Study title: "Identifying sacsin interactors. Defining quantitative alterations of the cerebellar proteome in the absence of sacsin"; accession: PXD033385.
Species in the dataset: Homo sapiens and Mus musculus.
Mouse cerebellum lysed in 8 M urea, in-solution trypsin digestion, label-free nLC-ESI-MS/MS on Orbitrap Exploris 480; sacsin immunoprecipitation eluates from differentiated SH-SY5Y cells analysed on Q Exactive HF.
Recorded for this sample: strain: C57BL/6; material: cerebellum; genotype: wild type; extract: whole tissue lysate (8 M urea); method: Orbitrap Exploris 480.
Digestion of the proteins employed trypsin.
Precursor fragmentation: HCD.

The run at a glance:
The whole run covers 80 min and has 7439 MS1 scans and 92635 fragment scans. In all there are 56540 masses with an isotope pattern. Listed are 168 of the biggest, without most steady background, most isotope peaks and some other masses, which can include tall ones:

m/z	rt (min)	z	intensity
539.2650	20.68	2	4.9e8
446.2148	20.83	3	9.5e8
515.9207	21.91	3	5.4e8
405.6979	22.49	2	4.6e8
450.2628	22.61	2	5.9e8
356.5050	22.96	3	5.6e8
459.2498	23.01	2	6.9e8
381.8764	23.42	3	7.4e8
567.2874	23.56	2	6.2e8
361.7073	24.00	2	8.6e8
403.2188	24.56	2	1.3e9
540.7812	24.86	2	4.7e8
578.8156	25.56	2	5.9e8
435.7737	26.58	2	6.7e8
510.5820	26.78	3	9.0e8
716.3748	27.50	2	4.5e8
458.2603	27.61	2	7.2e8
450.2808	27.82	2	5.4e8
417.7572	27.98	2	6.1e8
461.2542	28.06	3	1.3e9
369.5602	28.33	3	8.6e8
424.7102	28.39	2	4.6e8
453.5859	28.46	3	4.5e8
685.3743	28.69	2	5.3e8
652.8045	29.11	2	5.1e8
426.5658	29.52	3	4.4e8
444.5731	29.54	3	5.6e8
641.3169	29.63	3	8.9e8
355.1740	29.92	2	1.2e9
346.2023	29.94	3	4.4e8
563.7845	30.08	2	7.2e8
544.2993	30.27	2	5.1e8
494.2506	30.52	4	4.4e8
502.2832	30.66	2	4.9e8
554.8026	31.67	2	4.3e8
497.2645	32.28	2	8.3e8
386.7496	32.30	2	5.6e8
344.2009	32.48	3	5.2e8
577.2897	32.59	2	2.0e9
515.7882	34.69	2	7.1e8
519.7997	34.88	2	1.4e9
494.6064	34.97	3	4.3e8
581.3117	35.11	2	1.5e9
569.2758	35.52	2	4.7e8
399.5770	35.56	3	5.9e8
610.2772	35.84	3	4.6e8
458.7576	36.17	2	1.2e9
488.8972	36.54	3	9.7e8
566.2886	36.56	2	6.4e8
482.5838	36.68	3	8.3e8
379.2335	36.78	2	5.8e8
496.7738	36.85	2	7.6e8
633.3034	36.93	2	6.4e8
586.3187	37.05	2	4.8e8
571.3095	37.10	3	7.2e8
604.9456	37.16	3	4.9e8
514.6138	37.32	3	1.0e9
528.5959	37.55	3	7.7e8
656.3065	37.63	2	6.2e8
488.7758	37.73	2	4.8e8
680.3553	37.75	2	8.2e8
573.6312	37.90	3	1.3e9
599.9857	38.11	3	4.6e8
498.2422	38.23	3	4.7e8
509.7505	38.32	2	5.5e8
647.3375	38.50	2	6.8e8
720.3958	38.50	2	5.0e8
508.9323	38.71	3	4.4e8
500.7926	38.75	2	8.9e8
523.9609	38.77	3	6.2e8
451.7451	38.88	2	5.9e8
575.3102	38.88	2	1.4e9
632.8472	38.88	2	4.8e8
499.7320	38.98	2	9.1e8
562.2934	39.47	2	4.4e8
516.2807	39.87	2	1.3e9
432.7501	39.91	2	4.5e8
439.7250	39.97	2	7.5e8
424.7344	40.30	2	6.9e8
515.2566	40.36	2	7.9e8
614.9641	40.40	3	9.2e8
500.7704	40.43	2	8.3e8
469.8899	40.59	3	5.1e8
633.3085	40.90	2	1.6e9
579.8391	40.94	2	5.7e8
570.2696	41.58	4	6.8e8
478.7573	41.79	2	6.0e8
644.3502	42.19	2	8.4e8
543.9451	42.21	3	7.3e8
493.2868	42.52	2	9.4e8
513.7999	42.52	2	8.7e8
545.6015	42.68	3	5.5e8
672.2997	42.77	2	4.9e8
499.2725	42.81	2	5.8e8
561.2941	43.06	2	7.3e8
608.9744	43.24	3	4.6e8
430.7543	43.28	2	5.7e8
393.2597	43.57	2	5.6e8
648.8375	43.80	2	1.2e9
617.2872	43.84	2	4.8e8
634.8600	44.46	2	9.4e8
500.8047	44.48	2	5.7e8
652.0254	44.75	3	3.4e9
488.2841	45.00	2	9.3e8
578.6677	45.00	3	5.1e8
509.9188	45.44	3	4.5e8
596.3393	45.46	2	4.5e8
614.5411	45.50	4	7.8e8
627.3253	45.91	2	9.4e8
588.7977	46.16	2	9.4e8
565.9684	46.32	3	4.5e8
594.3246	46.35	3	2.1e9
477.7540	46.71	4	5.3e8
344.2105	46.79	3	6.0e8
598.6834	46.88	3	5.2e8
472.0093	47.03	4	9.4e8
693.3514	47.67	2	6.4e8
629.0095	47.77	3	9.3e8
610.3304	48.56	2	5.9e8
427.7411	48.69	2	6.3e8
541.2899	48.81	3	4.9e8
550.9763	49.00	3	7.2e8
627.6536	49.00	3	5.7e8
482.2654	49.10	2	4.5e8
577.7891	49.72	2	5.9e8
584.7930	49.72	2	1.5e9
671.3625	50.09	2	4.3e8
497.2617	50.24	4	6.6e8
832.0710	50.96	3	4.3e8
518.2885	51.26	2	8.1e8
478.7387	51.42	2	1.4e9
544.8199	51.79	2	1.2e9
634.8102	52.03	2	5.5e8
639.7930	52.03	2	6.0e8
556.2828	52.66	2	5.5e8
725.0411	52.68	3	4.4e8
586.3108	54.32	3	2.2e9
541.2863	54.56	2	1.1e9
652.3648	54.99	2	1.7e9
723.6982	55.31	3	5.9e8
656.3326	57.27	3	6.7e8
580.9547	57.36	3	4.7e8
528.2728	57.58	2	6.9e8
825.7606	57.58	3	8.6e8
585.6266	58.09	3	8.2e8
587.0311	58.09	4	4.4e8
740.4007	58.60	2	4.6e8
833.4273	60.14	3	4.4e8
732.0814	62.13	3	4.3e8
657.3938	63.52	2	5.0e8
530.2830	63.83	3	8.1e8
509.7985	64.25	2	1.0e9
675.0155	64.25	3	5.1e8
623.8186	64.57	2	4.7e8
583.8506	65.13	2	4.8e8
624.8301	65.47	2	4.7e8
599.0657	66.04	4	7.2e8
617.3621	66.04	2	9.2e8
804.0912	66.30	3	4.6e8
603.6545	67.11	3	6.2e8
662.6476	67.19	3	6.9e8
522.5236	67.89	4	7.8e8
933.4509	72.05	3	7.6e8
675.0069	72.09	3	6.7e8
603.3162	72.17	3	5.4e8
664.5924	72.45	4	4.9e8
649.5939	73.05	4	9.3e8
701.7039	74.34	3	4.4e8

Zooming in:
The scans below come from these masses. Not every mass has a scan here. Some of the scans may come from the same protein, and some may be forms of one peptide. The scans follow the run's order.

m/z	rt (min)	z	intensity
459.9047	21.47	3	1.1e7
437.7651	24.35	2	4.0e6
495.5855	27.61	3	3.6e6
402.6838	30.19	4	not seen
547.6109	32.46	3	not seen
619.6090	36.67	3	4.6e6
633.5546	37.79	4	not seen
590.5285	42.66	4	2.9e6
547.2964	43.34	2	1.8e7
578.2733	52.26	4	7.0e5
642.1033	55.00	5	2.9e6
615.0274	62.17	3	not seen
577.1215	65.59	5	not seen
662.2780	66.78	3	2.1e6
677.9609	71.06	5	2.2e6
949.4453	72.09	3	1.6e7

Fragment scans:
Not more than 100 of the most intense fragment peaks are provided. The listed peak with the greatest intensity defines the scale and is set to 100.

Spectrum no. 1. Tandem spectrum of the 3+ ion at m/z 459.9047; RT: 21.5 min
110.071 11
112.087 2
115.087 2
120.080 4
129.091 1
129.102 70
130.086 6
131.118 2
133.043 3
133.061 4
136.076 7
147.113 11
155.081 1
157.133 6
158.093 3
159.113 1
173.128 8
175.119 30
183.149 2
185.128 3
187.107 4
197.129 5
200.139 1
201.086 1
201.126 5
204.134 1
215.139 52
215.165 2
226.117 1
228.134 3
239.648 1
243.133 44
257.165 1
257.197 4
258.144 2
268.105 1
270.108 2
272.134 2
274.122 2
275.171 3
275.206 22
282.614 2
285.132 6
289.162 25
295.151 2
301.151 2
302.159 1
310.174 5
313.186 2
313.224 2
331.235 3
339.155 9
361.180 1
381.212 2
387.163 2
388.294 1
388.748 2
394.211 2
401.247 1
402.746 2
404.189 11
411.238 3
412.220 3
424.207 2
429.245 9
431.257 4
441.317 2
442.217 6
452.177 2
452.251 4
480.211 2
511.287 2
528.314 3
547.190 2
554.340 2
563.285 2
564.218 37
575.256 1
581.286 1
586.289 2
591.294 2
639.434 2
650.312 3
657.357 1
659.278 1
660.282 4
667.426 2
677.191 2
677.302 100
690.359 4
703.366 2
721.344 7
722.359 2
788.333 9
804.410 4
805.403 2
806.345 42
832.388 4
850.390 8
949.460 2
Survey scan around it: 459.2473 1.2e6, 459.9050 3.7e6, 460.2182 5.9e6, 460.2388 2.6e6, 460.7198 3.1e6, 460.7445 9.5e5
Sequence: KNSVVEAS[Dehydrated]EAAYK [less likely, 35%]; KNSVVEASE[Dehydrated]AAYK [less likely, 5%]
Peak labels under the best match:
y1-H2O+: 129.102
y1-NH3+: 130.086
Y immonium: 136.076
y1+: 147.113
b2-NH3+: 226.117
y2+: 310.174
y7++: 361.180
y3+: 381.212
a4+: 401.247
b4-H2O+: 411.238
b4-NH3+: 412.220
b4+: 429.245
y4+: 452.251
b5-NH3+: 511.287
b5+: 528.314
y5-H2O+: 563.285
y5+: 581.286
y6+: 650.312
b6+: 657.357
y7+: 721.344
y8-H2O+: 832.388
y8+: 850.390
y9+: 949.460

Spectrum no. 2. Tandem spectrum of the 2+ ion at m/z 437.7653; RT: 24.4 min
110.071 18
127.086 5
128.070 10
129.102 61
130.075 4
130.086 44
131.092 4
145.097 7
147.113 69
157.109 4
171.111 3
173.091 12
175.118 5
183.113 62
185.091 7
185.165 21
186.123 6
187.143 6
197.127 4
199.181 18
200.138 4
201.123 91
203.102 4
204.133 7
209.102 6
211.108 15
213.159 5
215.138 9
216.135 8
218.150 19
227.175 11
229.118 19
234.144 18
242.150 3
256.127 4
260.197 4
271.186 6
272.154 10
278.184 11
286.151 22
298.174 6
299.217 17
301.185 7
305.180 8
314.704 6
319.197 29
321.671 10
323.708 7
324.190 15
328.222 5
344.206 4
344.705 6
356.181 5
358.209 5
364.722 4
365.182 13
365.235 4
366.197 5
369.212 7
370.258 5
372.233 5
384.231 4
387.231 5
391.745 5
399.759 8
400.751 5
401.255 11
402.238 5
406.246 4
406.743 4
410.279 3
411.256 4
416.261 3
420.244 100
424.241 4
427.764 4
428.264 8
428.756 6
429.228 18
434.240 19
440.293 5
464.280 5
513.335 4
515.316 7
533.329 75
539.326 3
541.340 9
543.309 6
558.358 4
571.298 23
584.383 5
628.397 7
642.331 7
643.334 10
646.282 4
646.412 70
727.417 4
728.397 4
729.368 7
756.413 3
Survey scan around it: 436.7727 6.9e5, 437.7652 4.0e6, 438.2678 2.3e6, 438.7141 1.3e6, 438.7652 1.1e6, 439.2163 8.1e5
Sequence: EVLLTTAK [almost certain, 99%]
Peak labels:
y1-H2O+: 129.102
y1-NH3+: 130.086
y1-NH3+ 13C: 131.092
internal TA-CO: 145.097
y1+: 147.113
internal TA: 173.091
internal TT-H2O: 185.091
internal VL-CO: 185.165
internal LT-CO: 187.143
internal LT-H2O: 197.127
internal LL-CO: 199.181
y2-H2O+: 200.138
a2+: 201.123
internal TT: 203.102
b2-H2O+: 211.108
internal VL: 213.159
internal LT: 215.138
y2+: 218.150
internal LL: 227.175
b2+: 229.118
y3-H2O+: 301.185
y6-H2O++: 314.704
y3+: 319.197
y6++: 323.708
b3-H2O+: 324.190
internal LLT: 328.222
y4-H2O+: 402.238
y4+: 420.244
prec-H2O++: 428.756
y5-H2O+: 515.316
y5+: 533.329
y6-H2O+: 628.397
y6+: 646.412

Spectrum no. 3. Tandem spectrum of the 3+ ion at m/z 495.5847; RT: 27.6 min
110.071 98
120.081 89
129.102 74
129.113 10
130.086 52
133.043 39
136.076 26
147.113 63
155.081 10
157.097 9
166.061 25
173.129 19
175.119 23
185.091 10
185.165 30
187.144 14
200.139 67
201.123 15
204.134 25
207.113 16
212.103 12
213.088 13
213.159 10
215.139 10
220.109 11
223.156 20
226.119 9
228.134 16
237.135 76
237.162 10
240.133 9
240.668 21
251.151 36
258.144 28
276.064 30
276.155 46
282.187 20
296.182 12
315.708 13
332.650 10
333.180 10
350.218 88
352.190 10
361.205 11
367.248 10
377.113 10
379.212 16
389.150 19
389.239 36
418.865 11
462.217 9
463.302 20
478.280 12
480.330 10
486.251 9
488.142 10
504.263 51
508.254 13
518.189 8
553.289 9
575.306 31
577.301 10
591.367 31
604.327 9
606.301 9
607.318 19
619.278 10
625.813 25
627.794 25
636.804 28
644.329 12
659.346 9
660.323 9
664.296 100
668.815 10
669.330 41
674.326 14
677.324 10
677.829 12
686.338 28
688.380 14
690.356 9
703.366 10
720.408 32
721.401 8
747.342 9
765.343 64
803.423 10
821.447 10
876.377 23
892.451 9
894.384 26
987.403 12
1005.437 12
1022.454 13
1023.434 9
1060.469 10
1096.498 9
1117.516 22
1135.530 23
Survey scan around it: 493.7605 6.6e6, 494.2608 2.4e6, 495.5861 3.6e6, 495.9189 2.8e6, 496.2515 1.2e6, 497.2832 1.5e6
Sequence: IVHLQETC[Carbamidomethyl]DLEK [almost certain, 99%]
Peak labels:
H immonium: 110.071
y1-H2O+: 129.102
y1-NH3+: 130.086
C(cam) immonium: 133.043
y1+: 147.113
a2+: 185.165
b2+: 213.159
internal HL-CO: 223.156
internal VH: 237.135
internal HL: 251.151
y2-H2O+: 258.144
internal C[Carbamidomethyl]D: 276.064
y2+: 276.155
b5++: 296.182
y5++: 332.650
b3+: 350.218
b6-NH3++: 352.190
internal TC[Carbamidomethyl]D: 377.113
internal C[Carbamidomethyl]DL: 389.150
y3+: 389.239
b4+: 463.302
internal VHLQ: 478.280
y4-H2O+: 486.251
y4+: 504.263
internal HLQE: 508.254
internal C[Carbamidomethyl]DLE: 518.189
b5+: 591.367
y10-H2O++: 627.794
y10++: 636.804
y5+: 664.296
y11-H2O++: 677.324
y11-NH3++: 677.829
y11++: 686.338
b6-NH3+: 703.366
b6+: 720.408
y6-H2O+: 747.342
y6+: 765.343
b7+: 821.447
y7-H2O+: 876.377
y7+: 894.384
y8-NH3+: 1005.437
y8+: 1022.454
b9+: 1096.498
y9-H2O+: 1117.516
y9+: 1135.530

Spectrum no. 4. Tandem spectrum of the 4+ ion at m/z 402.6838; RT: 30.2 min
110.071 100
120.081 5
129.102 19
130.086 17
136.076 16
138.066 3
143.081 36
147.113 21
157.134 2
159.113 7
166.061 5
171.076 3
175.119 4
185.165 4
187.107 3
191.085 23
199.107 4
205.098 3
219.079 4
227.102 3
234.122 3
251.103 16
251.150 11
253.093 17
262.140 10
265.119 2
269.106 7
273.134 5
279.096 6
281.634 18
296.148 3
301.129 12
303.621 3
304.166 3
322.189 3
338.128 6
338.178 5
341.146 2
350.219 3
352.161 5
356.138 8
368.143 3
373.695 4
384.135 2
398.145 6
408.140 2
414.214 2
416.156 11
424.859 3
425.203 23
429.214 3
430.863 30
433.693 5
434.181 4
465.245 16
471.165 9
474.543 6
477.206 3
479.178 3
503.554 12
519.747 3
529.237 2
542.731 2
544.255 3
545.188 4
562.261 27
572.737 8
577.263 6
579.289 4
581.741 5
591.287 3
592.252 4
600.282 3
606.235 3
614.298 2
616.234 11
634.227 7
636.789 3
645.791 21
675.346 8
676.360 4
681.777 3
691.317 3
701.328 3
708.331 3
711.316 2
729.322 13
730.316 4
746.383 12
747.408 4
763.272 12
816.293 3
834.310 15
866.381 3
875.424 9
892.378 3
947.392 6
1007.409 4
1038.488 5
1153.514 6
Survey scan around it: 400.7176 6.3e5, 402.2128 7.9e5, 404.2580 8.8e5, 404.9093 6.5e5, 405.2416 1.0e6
Sequence: VSMHDYEALHYDK [almost certain, 99%]
Peak labels:
H immonium: 110.071
y1-H2O+: 129.102
y1-NH3+: 130.086
Y immonium: 136.076
y1+: 147.113
a2+: 159.113
b2+: 187.107
internal SM-CO: 191.085
internal SM: 219.079
internal DY-CO: 251.103
internal LH: 251.150
internal HD: 253.093
y2+: 262.140
internal MH: 269.106
internal HY-CO: 273.134
internal DY: 279.096
y4++: 281.634
internal HY: 301.129
internal ALH: 322.189
internal SMH-H2O: 338.128
y5++: 338.178
internal SMH: 356.138
y6++: 373.695
internal MHD: 384.135
internal DYE: 408.140
internal LHY: 414.214
internal HDY: 416.156
y3+: 425.203
y7-H2O++: 429.214
y10+++: 430.863
internal SMHD: 471.165
y11+++: 474.543
internal DYEA: 479.178
y12+++: 503.554
y8++: 519.747
internal LHYD: 529.237
y4-H2O+: 544.255
y4+: 562.261
y9++: 577.263
y10-H2O++: 636.789
y10++: 645.791
y5+: 675.346
y11++: 711.316
y6+: 746.383
y7+: 875.424
y8+: 1038.488
y9+: 1153.514

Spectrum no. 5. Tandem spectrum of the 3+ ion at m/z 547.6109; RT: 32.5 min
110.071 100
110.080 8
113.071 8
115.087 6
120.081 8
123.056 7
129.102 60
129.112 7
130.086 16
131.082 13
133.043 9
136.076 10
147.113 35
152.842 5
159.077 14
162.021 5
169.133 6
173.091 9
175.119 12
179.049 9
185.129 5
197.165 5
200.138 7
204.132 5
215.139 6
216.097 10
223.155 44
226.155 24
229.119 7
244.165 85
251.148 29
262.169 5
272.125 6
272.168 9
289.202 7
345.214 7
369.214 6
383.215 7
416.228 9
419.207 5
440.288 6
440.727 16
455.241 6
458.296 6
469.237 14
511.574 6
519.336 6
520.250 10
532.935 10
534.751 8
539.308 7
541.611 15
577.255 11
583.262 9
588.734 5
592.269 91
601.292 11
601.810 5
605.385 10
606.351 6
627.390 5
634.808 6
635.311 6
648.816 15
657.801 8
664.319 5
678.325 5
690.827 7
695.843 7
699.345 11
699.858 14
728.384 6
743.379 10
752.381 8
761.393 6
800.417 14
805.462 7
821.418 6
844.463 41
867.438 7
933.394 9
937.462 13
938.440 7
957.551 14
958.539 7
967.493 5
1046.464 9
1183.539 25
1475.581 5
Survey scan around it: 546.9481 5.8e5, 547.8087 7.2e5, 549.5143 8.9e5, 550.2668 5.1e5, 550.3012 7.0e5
Sequence: HIRVVC[Carbamidomethyl]DGMDLTPK [almost certain, 99%]
Peak labels:
H immonium: 110.071
y1-H2O+: 129.102
R immonium: 129.112
y1-NH3+: 130.086
C(cam) immonium: 133.043
y1+: 147.113
b3++: 204.132
internal LT: 215.139
a2+: 223.155
y2-H2O+: 226.155
internal DL: 229.119
y2+: 244.165
b2+: 251.148
y3+: 345.214
b6++: 383.215
y4-H2O+: 440.288
b7++: 440.727
y4+: 458.296
b8++: 469.237
b9++: 534.751
prec-H2O+++: 541.611
b10-H2O++: 583.262
b10++: 592.269
b5+: 605.385
b11++: 648.816
b12-NH3++: 690.827
y12++: 695.843
b12++: 699.345
y7-H2O+: 743.379
y13++: 752.381
y7+: 761.393
b8+: 937.462
b10+: 1183.539

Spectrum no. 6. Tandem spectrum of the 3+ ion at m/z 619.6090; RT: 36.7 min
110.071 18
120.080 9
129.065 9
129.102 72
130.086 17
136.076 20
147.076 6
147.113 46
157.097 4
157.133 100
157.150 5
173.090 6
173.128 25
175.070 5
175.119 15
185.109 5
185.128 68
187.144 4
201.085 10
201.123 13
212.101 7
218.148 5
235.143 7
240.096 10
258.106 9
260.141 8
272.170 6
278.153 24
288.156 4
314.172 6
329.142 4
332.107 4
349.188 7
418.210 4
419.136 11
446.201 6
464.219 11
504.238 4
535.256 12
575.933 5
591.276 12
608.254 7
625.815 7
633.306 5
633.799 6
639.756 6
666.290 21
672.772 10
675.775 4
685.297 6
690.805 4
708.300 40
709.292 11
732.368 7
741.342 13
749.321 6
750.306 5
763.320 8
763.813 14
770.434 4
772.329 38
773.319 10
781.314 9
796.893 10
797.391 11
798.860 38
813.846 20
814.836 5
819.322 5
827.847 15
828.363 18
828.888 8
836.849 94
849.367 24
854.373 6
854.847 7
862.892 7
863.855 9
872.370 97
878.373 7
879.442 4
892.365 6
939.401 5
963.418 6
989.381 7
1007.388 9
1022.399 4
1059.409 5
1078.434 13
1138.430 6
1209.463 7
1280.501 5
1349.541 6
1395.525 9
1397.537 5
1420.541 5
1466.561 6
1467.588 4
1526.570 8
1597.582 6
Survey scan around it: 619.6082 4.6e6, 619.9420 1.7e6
Sequence: LAEQAERYDDMAS[Formyl]AMK [highly likely, 90%]
Peak labels:
y1-H2O+: 129.102
y1-NH3+: 130.086
Y immonium: 136.076
y1+: 147.113
a2+: 157.133
internal AE-CO: 173.090
b2+: 185.128
internal AE: 201.085
internal EQ-H2O: 240.096
internal EQ: 258.106
y2-H2O+: 260.141
y2+: 278.153
b3+: 314.172
y3+: 349.188
y4-H2O+: 446.201
y4+: 464.219
y5+: 535.256
y10++: 608.254
y6+: 666.290
y11++: 672.772
y12++: 708.300
y7-H2O+: 763.320
y13-NH3++: 763.813
y13++: 772.329
y7+: 781.314
y14-H2O++: 827.847
y14++: 836.849
y15-NH3++: 863.855
y15++: 872.370
y9+: 1059.409

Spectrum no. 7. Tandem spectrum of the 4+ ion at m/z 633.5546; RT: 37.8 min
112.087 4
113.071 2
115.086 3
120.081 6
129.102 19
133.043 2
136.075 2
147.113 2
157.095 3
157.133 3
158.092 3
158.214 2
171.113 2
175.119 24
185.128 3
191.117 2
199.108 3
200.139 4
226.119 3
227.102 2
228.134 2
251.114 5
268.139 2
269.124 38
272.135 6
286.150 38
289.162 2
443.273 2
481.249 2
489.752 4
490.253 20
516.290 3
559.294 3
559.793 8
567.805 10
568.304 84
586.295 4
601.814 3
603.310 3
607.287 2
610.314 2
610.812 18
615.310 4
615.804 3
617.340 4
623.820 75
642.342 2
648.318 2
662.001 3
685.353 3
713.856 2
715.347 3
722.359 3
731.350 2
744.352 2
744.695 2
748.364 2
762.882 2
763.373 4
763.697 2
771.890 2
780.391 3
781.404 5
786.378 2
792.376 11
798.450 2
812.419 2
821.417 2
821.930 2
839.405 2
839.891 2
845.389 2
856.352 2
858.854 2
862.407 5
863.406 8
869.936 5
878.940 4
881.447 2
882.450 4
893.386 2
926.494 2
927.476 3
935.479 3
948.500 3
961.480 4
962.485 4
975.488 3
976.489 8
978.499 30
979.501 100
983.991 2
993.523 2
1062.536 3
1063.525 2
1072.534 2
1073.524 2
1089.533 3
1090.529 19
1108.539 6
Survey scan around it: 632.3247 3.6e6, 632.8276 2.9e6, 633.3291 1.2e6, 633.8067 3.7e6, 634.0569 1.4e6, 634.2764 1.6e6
Sequence: unassigned

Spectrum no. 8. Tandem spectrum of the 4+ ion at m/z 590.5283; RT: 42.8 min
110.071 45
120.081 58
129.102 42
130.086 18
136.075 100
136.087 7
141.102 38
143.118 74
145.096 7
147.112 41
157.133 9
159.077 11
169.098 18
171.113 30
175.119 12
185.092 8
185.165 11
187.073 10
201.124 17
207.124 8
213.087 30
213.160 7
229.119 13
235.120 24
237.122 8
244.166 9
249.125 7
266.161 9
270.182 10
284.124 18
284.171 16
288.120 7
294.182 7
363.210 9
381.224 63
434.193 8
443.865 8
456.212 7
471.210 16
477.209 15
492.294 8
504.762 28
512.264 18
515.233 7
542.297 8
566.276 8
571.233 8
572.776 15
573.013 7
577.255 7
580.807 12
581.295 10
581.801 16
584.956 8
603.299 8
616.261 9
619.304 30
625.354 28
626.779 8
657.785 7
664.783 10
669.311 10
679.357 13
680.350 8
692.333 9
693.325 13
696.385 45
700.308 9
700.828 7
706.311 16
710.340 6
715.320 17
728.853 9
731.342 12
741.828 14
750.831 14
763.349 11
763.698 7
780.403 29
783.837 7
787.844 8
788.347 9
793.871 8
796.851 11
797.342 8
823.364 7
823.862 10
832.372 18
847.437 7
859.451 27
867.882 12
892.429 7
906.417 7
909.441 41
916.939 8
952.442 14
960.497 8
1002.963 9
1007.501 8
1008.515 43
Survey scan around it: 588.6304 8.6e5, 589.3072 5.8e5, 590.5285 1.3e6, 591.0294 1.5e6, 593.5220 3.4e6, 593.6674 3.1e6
Sequence: APDATADMGRHEFTYALMPHK [almost certain, 99%]
Peak labels:
H immonium: 110.071
F immonium: 120.081
y1-H2O+: 129.102
y1-NH3+: 130.086
Y immonium: 136.075
a2+: 141.102
y1+: 147.112
internal DA-CO: 159.077
b2+: 169.098
internal PD-CO: 185.092
internal DA: 187.073
internal PH-CO: 207.124
internal PD: 213.087
internal PH: 235.120
internal FT: 249.125
y2-H2O+: 266.161
b3+: 284.124
y2+: 284.171
internal DAT: 288.120
y3+: 381.224
b5+: 456.212
y4+: 512.264
internal PDATAD: 571.233
y5+: 625.354
b12++: 626.779
y6-NH3+: 679.357
y6+: 696.385
b13++: 700.308
b14-H2O++: 741.828
b14++: 750.831
y20+++: 763.349
b15-H2O++: 823.364
b15-NH3++: 823.862
b15++: 832.372
y7+: 859.451
b16++: 867.882
y15++: 916.939
y16++: 952.442
y8+: 960.497
y17++: 1002.963

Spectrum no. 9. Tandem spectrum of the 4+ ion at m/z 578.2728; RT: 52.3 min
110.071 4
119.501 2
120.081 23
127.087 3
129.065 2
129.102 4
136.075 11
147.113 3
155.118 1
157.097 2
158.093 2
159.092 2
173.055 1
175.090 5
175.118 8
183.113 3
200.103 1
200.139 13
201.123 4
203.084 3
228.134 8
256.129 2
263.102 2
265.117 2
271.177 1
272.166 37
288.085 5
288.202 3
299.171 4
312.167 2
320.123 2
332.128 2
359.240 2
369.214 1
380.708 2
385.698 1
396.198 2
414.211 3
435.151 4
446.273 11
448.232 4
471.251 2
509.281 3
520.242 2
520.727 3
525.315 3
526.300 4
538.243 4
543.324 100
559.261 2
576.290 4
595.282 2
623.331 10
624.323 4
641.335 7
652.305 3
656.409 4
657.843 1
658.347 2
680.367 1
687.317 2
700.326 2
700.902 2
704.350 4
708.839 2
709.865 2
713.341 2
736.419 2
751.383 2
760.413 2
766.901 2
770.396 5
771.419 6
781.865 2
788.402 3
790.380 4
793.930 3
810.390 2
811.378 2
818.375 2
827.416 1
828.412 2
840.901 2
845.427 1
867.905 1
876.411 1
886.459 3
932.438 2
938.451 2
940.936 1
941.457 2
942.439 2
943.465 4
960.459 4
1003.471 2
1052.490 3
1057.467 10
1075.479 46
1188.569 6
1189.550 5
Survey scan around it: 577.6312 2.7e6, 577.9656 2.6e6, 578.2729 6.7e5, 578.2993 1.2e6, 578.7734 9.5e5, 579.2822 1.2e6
Sequence: NLAMEATYINHNFSQQC[Carbamidomethyl]LR [almost certain, 99%]
Peak labels:
H immonium: 110.071
F immonium: 120.081
Y immonium: 136.075
y1-NH3+: 158.093
y1+: 175.118
a2+: 200.139
b2+: 228.134
a3+: 271.177
y2+: 288.202
b3+: 299.171
internal AME: 332.128
y6++: 396.198
y3+: 448.232
b5+: 559.261
y4+: 576.290
y9++: 595.282
y10++: 652.305
y5-NH3+: 687.317
y11-NH3++: 700.326
y5+: 704.350
y11++: 708.839
y12-NH3++: 781.865
y12++: 790.380
y13++: 840.901
b15++: 867.905
y14++: 876.411
y7+: 938.451
y15++: 940.936
y8+: 1052.490
y9+: 1189.550
Further peaks fit a co-eluting peptide: EQRLNFGDDIPSALR (3+, m/z 577.63): y3+ 359.240, b3+ 414.211, y4+ 446.273, y5+ 543.324, b5+ 641.335, y6+ 656.409, b6+ 788.402, b7+ 845.427, y8+ 886.459, b9+ 1075.479, b10+ 1188.569

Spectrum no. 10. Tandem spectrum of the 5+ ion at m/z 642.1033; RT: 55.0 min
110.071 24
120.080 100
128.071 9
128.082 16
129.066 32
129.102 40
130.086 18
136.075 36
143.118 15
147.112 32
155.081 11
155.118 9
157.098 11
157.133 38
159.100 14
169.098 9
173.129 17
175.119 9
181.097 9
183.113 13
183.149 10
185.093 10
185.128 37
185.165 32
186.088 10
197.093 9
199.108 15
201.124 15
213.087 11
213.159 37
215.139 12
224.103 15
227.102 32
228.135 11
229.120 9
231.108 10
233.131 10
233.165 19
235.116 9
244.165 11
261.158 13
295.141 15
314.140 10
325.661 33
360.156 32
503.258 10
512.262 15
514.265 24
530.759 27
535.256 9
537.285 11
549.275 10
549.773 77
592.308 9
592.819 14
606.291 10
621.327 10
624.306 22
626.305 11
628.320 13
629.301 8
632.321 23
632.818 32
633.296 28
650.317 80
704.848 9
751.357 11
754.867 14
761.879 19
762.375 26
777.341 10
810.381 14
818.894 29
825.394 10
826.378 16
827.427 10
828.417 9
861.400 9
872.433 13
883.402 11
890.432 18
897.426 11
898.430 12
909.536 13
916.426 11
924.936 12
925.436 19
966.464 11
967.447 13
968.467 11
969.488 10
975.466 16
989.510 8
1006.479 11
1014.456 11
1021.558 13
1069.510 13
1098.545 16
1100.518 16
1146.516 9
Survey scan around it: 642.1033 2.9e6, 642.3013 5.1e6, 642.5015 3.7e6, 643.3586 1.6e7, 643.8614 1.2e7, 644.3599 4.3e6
Sequence: GAGGALFVHRDTPENNPDTPFDFTPENYK [highly likely, 90%]
Peak labels:
H immonium: 110.071
F immonium: 120.080
b2+: 129.066
y1-H2O+: 129.102
y1-NH3+: 130.086
Y immonium: 136.075
y1+: 147.112
b3+: 186.088
b5+: 314.140
y5++: 325.661
internal PFD: 360.156
y4-H2O+: 535.256
y10++: 629.301
y5-NH3+: 633.296
y5+: 650.317
b14++: 704.848
y6+: 751.357
b15++: 761.879
b15++ 13C: 762.375
y13-NH3++: 777.341
b16-NH3++: 810.381
b16++: 818.894
y7+: 898.430
b18-NH3++: 916.426
b18++: 924.936
b18++ 13C: 925.436
b19-H2O++: 966.464
b19++: 975.466
b22-NH3++: 1146.516

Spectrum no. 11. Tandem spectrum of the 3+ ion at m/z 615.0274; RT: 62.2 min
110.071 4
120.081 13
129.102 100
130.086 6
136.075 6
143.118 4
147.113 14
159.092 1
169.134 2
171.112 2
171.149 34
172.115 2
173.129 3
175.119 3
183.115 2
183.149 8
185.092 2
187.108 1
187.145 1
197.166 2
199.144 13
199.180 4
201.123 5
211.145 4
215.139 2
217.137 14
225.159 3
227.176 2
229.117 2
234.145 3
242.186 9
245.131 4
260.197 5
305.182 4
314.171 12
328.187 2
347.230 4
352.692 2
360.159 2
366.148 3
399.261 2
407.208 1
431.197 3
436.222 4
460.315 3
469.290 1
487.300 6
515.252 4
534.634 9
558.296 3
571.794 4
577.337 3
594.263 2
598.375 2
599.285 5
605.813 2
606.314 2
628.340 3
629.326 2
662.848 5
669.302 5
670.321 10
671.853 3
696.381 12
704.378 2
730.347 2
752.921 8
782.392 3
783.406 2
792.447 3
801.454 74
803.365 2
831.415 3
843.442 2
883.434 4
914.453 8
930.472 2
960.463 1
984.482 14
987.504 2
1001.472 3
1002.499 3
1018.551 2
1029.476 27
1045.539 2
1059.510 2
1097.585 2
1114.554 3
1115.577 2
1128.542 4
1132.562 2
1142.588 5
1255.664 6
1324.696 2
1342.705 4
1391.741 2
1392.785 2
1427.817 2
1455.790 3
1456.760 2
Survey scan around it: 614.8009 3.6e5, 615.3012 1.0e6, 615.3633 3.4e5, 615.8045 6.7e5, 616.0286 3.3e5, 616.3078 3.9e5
Sequence: LKPLGEAEREFILSLK [highly likely, 90%]
Peak labels:
F immonium: 120.081
y1-H2O+: 129.102
y1-NH3+: 130.086
y1+: 147.113
b2-NH3+: 225.159
b2+: 242.186
y2+: 260.197
y3+: 347.230
y4+: 460.315
y14+++: 534.634
y15+++: 577.337
y12++: 696.381
y13++: 752.921
b14++: 792.447
y14++: 801.454
y12+: 1391.741

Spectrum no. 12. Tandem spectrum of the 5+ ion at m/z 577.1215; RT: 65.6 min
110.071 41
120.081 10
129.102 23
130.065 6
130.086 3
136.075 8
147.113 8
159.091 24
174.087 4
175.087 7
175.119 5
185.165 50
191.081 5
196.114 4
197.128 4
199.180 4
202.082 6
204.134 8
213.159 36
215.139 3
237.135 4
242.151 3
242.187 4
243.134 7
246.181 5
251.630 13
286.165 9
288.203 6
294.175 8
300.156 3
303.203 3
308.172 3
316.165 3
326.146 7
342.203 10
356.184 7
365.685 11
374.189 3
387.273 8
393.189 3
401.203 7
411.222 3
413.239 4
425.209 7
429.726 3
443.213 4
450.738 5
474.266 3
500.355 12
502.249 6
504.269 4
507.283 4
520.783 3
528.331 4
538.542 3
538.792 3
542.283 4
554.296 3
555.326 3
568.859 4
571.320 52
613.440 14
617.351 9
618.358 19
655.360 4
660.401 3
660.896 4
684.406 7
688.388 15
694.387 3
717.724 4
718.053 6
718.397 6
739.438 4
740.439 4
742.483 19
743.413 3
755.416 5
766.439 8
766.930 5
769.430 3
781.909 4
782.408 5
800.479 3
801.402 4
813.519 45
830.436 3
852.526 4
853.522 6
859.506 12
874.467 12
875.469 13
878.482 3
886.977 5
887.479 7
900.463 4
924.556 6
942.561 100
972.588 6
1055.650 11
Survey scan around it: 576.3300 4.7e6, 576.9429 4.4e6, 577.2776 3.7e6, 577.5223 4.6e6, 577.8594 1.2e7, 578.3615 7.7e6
Sequence: HVHQIDAVLLSHPDPLHLGALPFAVGK [almost certain, 99%]
Peak labels:
H immonium: 110.071
F immonium: 120.081
y1-H2O+: 129.102
y1-NH3+: 130.086
y1+: 147.113
y2+: 204.134
b2+: 237.135
internal LGA: 242.151
b4++: 251.630
internal IDA: 300.156
y3+: 303.203
b5++: 308.172
internal PFA: 316.165
b3-H2O+: 356.184
b6++: 365.685
b3+: 374.189
b7++: 401.203
b8++: 450.738
b4+: 502.249
b9++: 507.283
y11++: 555.326
y6+: 618.358
y13++: 660.401
b20+++: 717.724
b20+++ 13C: 718.053
b21+++: 755.416
y15++: 766.439
b14++: 781.909
b14++ 13C: 782.408
b7+: 801.402
b15++: 830.436
y9+: 859.506
y17++: 878.482
b16++: 886.977
b16++ 13C: 887.479
b8+: 900.463
y10+: 972.588
Further peaks fit a co-eluting peptide: VLEAELLVLR (2+, m/z 577.86): y1+ 175.119, b2+ 213.159, y2+ 288.203, b3+ 342.203, y3+ 387.273, b4+ 413.239, y4+ 500.355, b5+ 542.283, y5+ 613.440, y6+ 742.483, y7+ 813.519, y8+ 942.561, y9+ 1055.650

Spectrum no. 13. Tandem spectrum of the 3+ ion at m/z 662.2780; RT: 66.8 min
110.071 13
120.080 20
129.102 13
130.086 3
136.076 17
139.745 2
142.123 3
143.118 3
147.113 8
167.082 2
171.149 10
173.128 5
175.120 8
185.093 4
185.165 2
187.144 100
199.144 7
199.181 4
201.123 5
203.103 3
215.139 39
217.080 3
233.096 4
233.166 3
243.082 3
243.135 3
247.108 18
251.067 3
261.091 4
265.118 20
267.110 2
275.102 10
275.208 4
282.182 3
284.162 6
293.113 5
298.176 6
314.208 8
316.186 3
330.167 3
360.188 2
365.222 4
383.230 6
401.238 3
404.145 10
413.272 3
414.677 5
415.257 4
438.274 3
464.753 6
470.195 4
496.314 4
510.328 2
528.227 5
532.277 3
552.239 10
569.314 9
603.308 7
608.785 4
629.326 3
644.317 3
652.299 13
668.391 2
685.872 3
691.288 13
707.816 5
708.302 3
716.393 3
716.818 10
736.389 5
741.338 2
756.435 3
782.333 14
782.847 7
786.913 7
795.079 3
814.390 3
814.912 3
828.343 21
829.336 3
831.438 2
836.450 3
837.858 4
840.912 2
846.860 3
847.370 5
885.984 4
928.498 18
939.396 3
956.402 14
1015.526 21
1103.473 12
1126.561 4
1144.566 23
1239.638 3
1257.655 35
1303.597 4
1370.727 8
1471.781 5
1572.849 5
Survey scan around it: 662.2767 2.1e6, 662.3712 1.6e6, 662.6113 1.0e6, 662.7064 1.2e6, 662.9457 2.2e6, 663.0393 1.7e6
Sequence: EYEMESLFQHYCYSR [almost certain, 99%]
Peak labels:
H immonium: 110.071
F immonium: 120.080
Y immonium: 136.076
y1+: 175.120
a2+: 265.118
b2-H2O+: 275.102
b2+: 293.113
internal ESL: 330.167
b3-H2O+: 404.145
y6++: 414.677
y7-NH3++: 470.195
y4+: 528.227
y8++: 552.239
y9++: 608.785
y10++: 652.299
y5+: 691.288
y11-H2O++: 707.816
y11-NH3++: 708.302
y11++: 716.818
y12++: 782.333
y6+: 828.343
y13-H2O++: 837.858
y13++: 846.860
y7-NH3+: 939.396
y7+: 956.402
y8+: 1103.473
y10+: 1303.597

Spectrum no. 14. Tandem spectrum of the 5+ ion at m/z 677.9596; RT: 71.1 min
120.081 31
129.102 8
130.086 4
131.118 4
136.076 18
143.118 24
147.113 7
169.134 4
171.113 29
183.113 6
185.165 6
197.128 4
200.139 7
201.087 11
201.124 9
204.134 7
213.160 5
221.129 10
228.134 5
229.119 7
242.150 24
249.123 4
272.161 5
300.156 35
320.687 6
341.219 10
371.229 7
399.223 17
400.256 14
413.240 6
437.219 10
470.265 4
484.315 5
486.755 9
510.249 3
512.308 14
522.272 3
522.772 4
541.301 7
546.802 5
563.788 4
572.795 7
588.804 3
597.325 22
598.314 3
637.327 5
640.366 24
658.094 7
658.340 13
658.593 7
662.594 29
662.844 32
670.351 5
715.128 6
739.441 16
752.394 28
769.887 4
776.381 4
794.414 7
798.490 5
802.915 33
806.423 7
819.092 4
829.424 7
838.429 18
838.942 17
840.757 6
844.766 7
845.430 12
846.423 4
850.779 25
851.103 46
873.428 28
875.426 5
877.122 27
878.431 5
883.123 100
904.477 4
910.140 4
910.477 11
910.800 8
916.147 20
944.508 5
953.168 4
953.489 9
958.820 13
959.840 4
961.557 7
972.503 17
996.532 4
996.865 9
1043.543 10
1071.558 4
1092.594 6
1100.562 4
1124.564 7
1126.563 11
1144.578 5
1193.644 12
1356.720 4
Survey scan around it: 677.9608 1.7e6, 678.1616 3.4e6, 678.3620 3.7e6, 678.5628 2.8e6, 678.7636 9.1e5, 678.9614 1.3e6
Sequence: VAEVLQVPPMRVYEVATFYTMYNRKPVGK [almost certain, 99%]
Peak labels:
F immonium: 120.081
y1-H2O+: 129.102
y1-NH3+: 130.086
Y immonium: 136.076
a2+: 143.118
y1+: 147.113
internal VP-CO: 169.134
b2+: 171.113
internal VL-CO: 185.165
internal VP: 197.128
internal QV-CO: 200.139
internal AE: 201.087
internal EV-CO: 201.124
y2+: 204.134
internal VL: 213.160
internal TF-CO: 221.129
internal QV: 228.134
internal EV: 229.119
internal LQ: 242.150
internal TF: 249.123
a3+: 272.161
b3+: 300.156
internal VLQ: 341.219
a4+: 371.229
b4+: 399.223
y4+: 400.256
internal AEVL: 413.240
internal EVLQ: 470.265
a5+: 484.315
b5+: 512.308
y9++: 546.802
y10-NH3++: 588.804
y10++: 597.325
b6+: 640.366
y11-NH3++: 670.351
b7+: 739.441
y12++: 752.394
internal PMRVYE: 776.381
y13-NH3++: 794.414
y7+: 798.490
y13++: 802.915
b14++: 806.423
y14-H2O++: 829.424
y14++: 838.429
y21+++: 850.779
y22+++: 883.123
y23+++: 916.147
b24+++: 953.489
y24+++: 958.820
y8+: 961.557
y25+++: 996.532
y25+++ 13C: 996.865
y9+: 1092.594
y10+: 1193.644
y11+: 1356.720

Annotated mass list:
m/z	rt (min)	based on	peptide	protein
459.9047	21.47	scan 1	KNSVVEAS[Dehydrated]EAAYK (only a guess)	Ywhah, if the peptide is right
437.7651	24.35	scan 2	EVLLTTAK	Dgkz
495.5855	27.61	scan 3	IVHLQETC[Carbamidomethyl]DLEK	Nln
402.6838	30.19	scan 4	VSMHDYEALHYDK	Dgkz
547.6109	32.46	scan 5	HIRVVC[Carbamidomethyl]DGMDLTPK	Dgkz
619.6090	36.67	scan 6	LAEQAERYDDMAS[Formyl]AMK	Ywhah
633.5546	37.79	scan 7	unknown	-
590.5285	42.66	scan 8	APDATADMGRHEFTYALMPHK	Man2c1
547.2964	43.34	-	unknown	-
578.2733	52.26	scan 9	NLAMEATYINHNFSQQC[Carbamidomethyl]LR	Eif3d
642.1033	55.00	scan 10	GAGGALFVHRDTPENNPDTPFDFTPENYK	Ndufv2
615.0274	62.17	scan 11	LKPLGEAEREFILSLK	Nln
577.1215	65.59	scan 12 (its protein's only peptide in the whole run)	HVHQIDAVLLSHPDPLHLGALPFAVGK	Cpsf2 (rests on one peptide)
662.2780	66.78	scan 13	EYEMESLFQHYCYSR	Pepd
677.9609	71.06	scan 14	VAEVLQVPPMRVYEVATFYTMYNRKPVGK	Ndufv2
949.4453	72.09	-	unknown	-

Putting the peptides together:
- Scans 2, 4 and 5: 3 peptides of Diacylglycerol kinase zeta (Dgkz, Q80UP3). These scans cover residues 504-517, 587-594 and 652-664 of its 929 residues.
- Scans 3 and 11: 2 peptides of Neurolysin, mitochondrial (Nln, Q91YP2). These scans cover residues 146-157 and 326-341 of its 704 residues.
- Scans 10 and 14: 2 peptides of NADH dehydrogenase [ubiquinone] flavoprotein 2, mitochondrial (Ndufv2, Q9D6J6). These scans cover residues 32-60 and 100-128 of its 248 residues.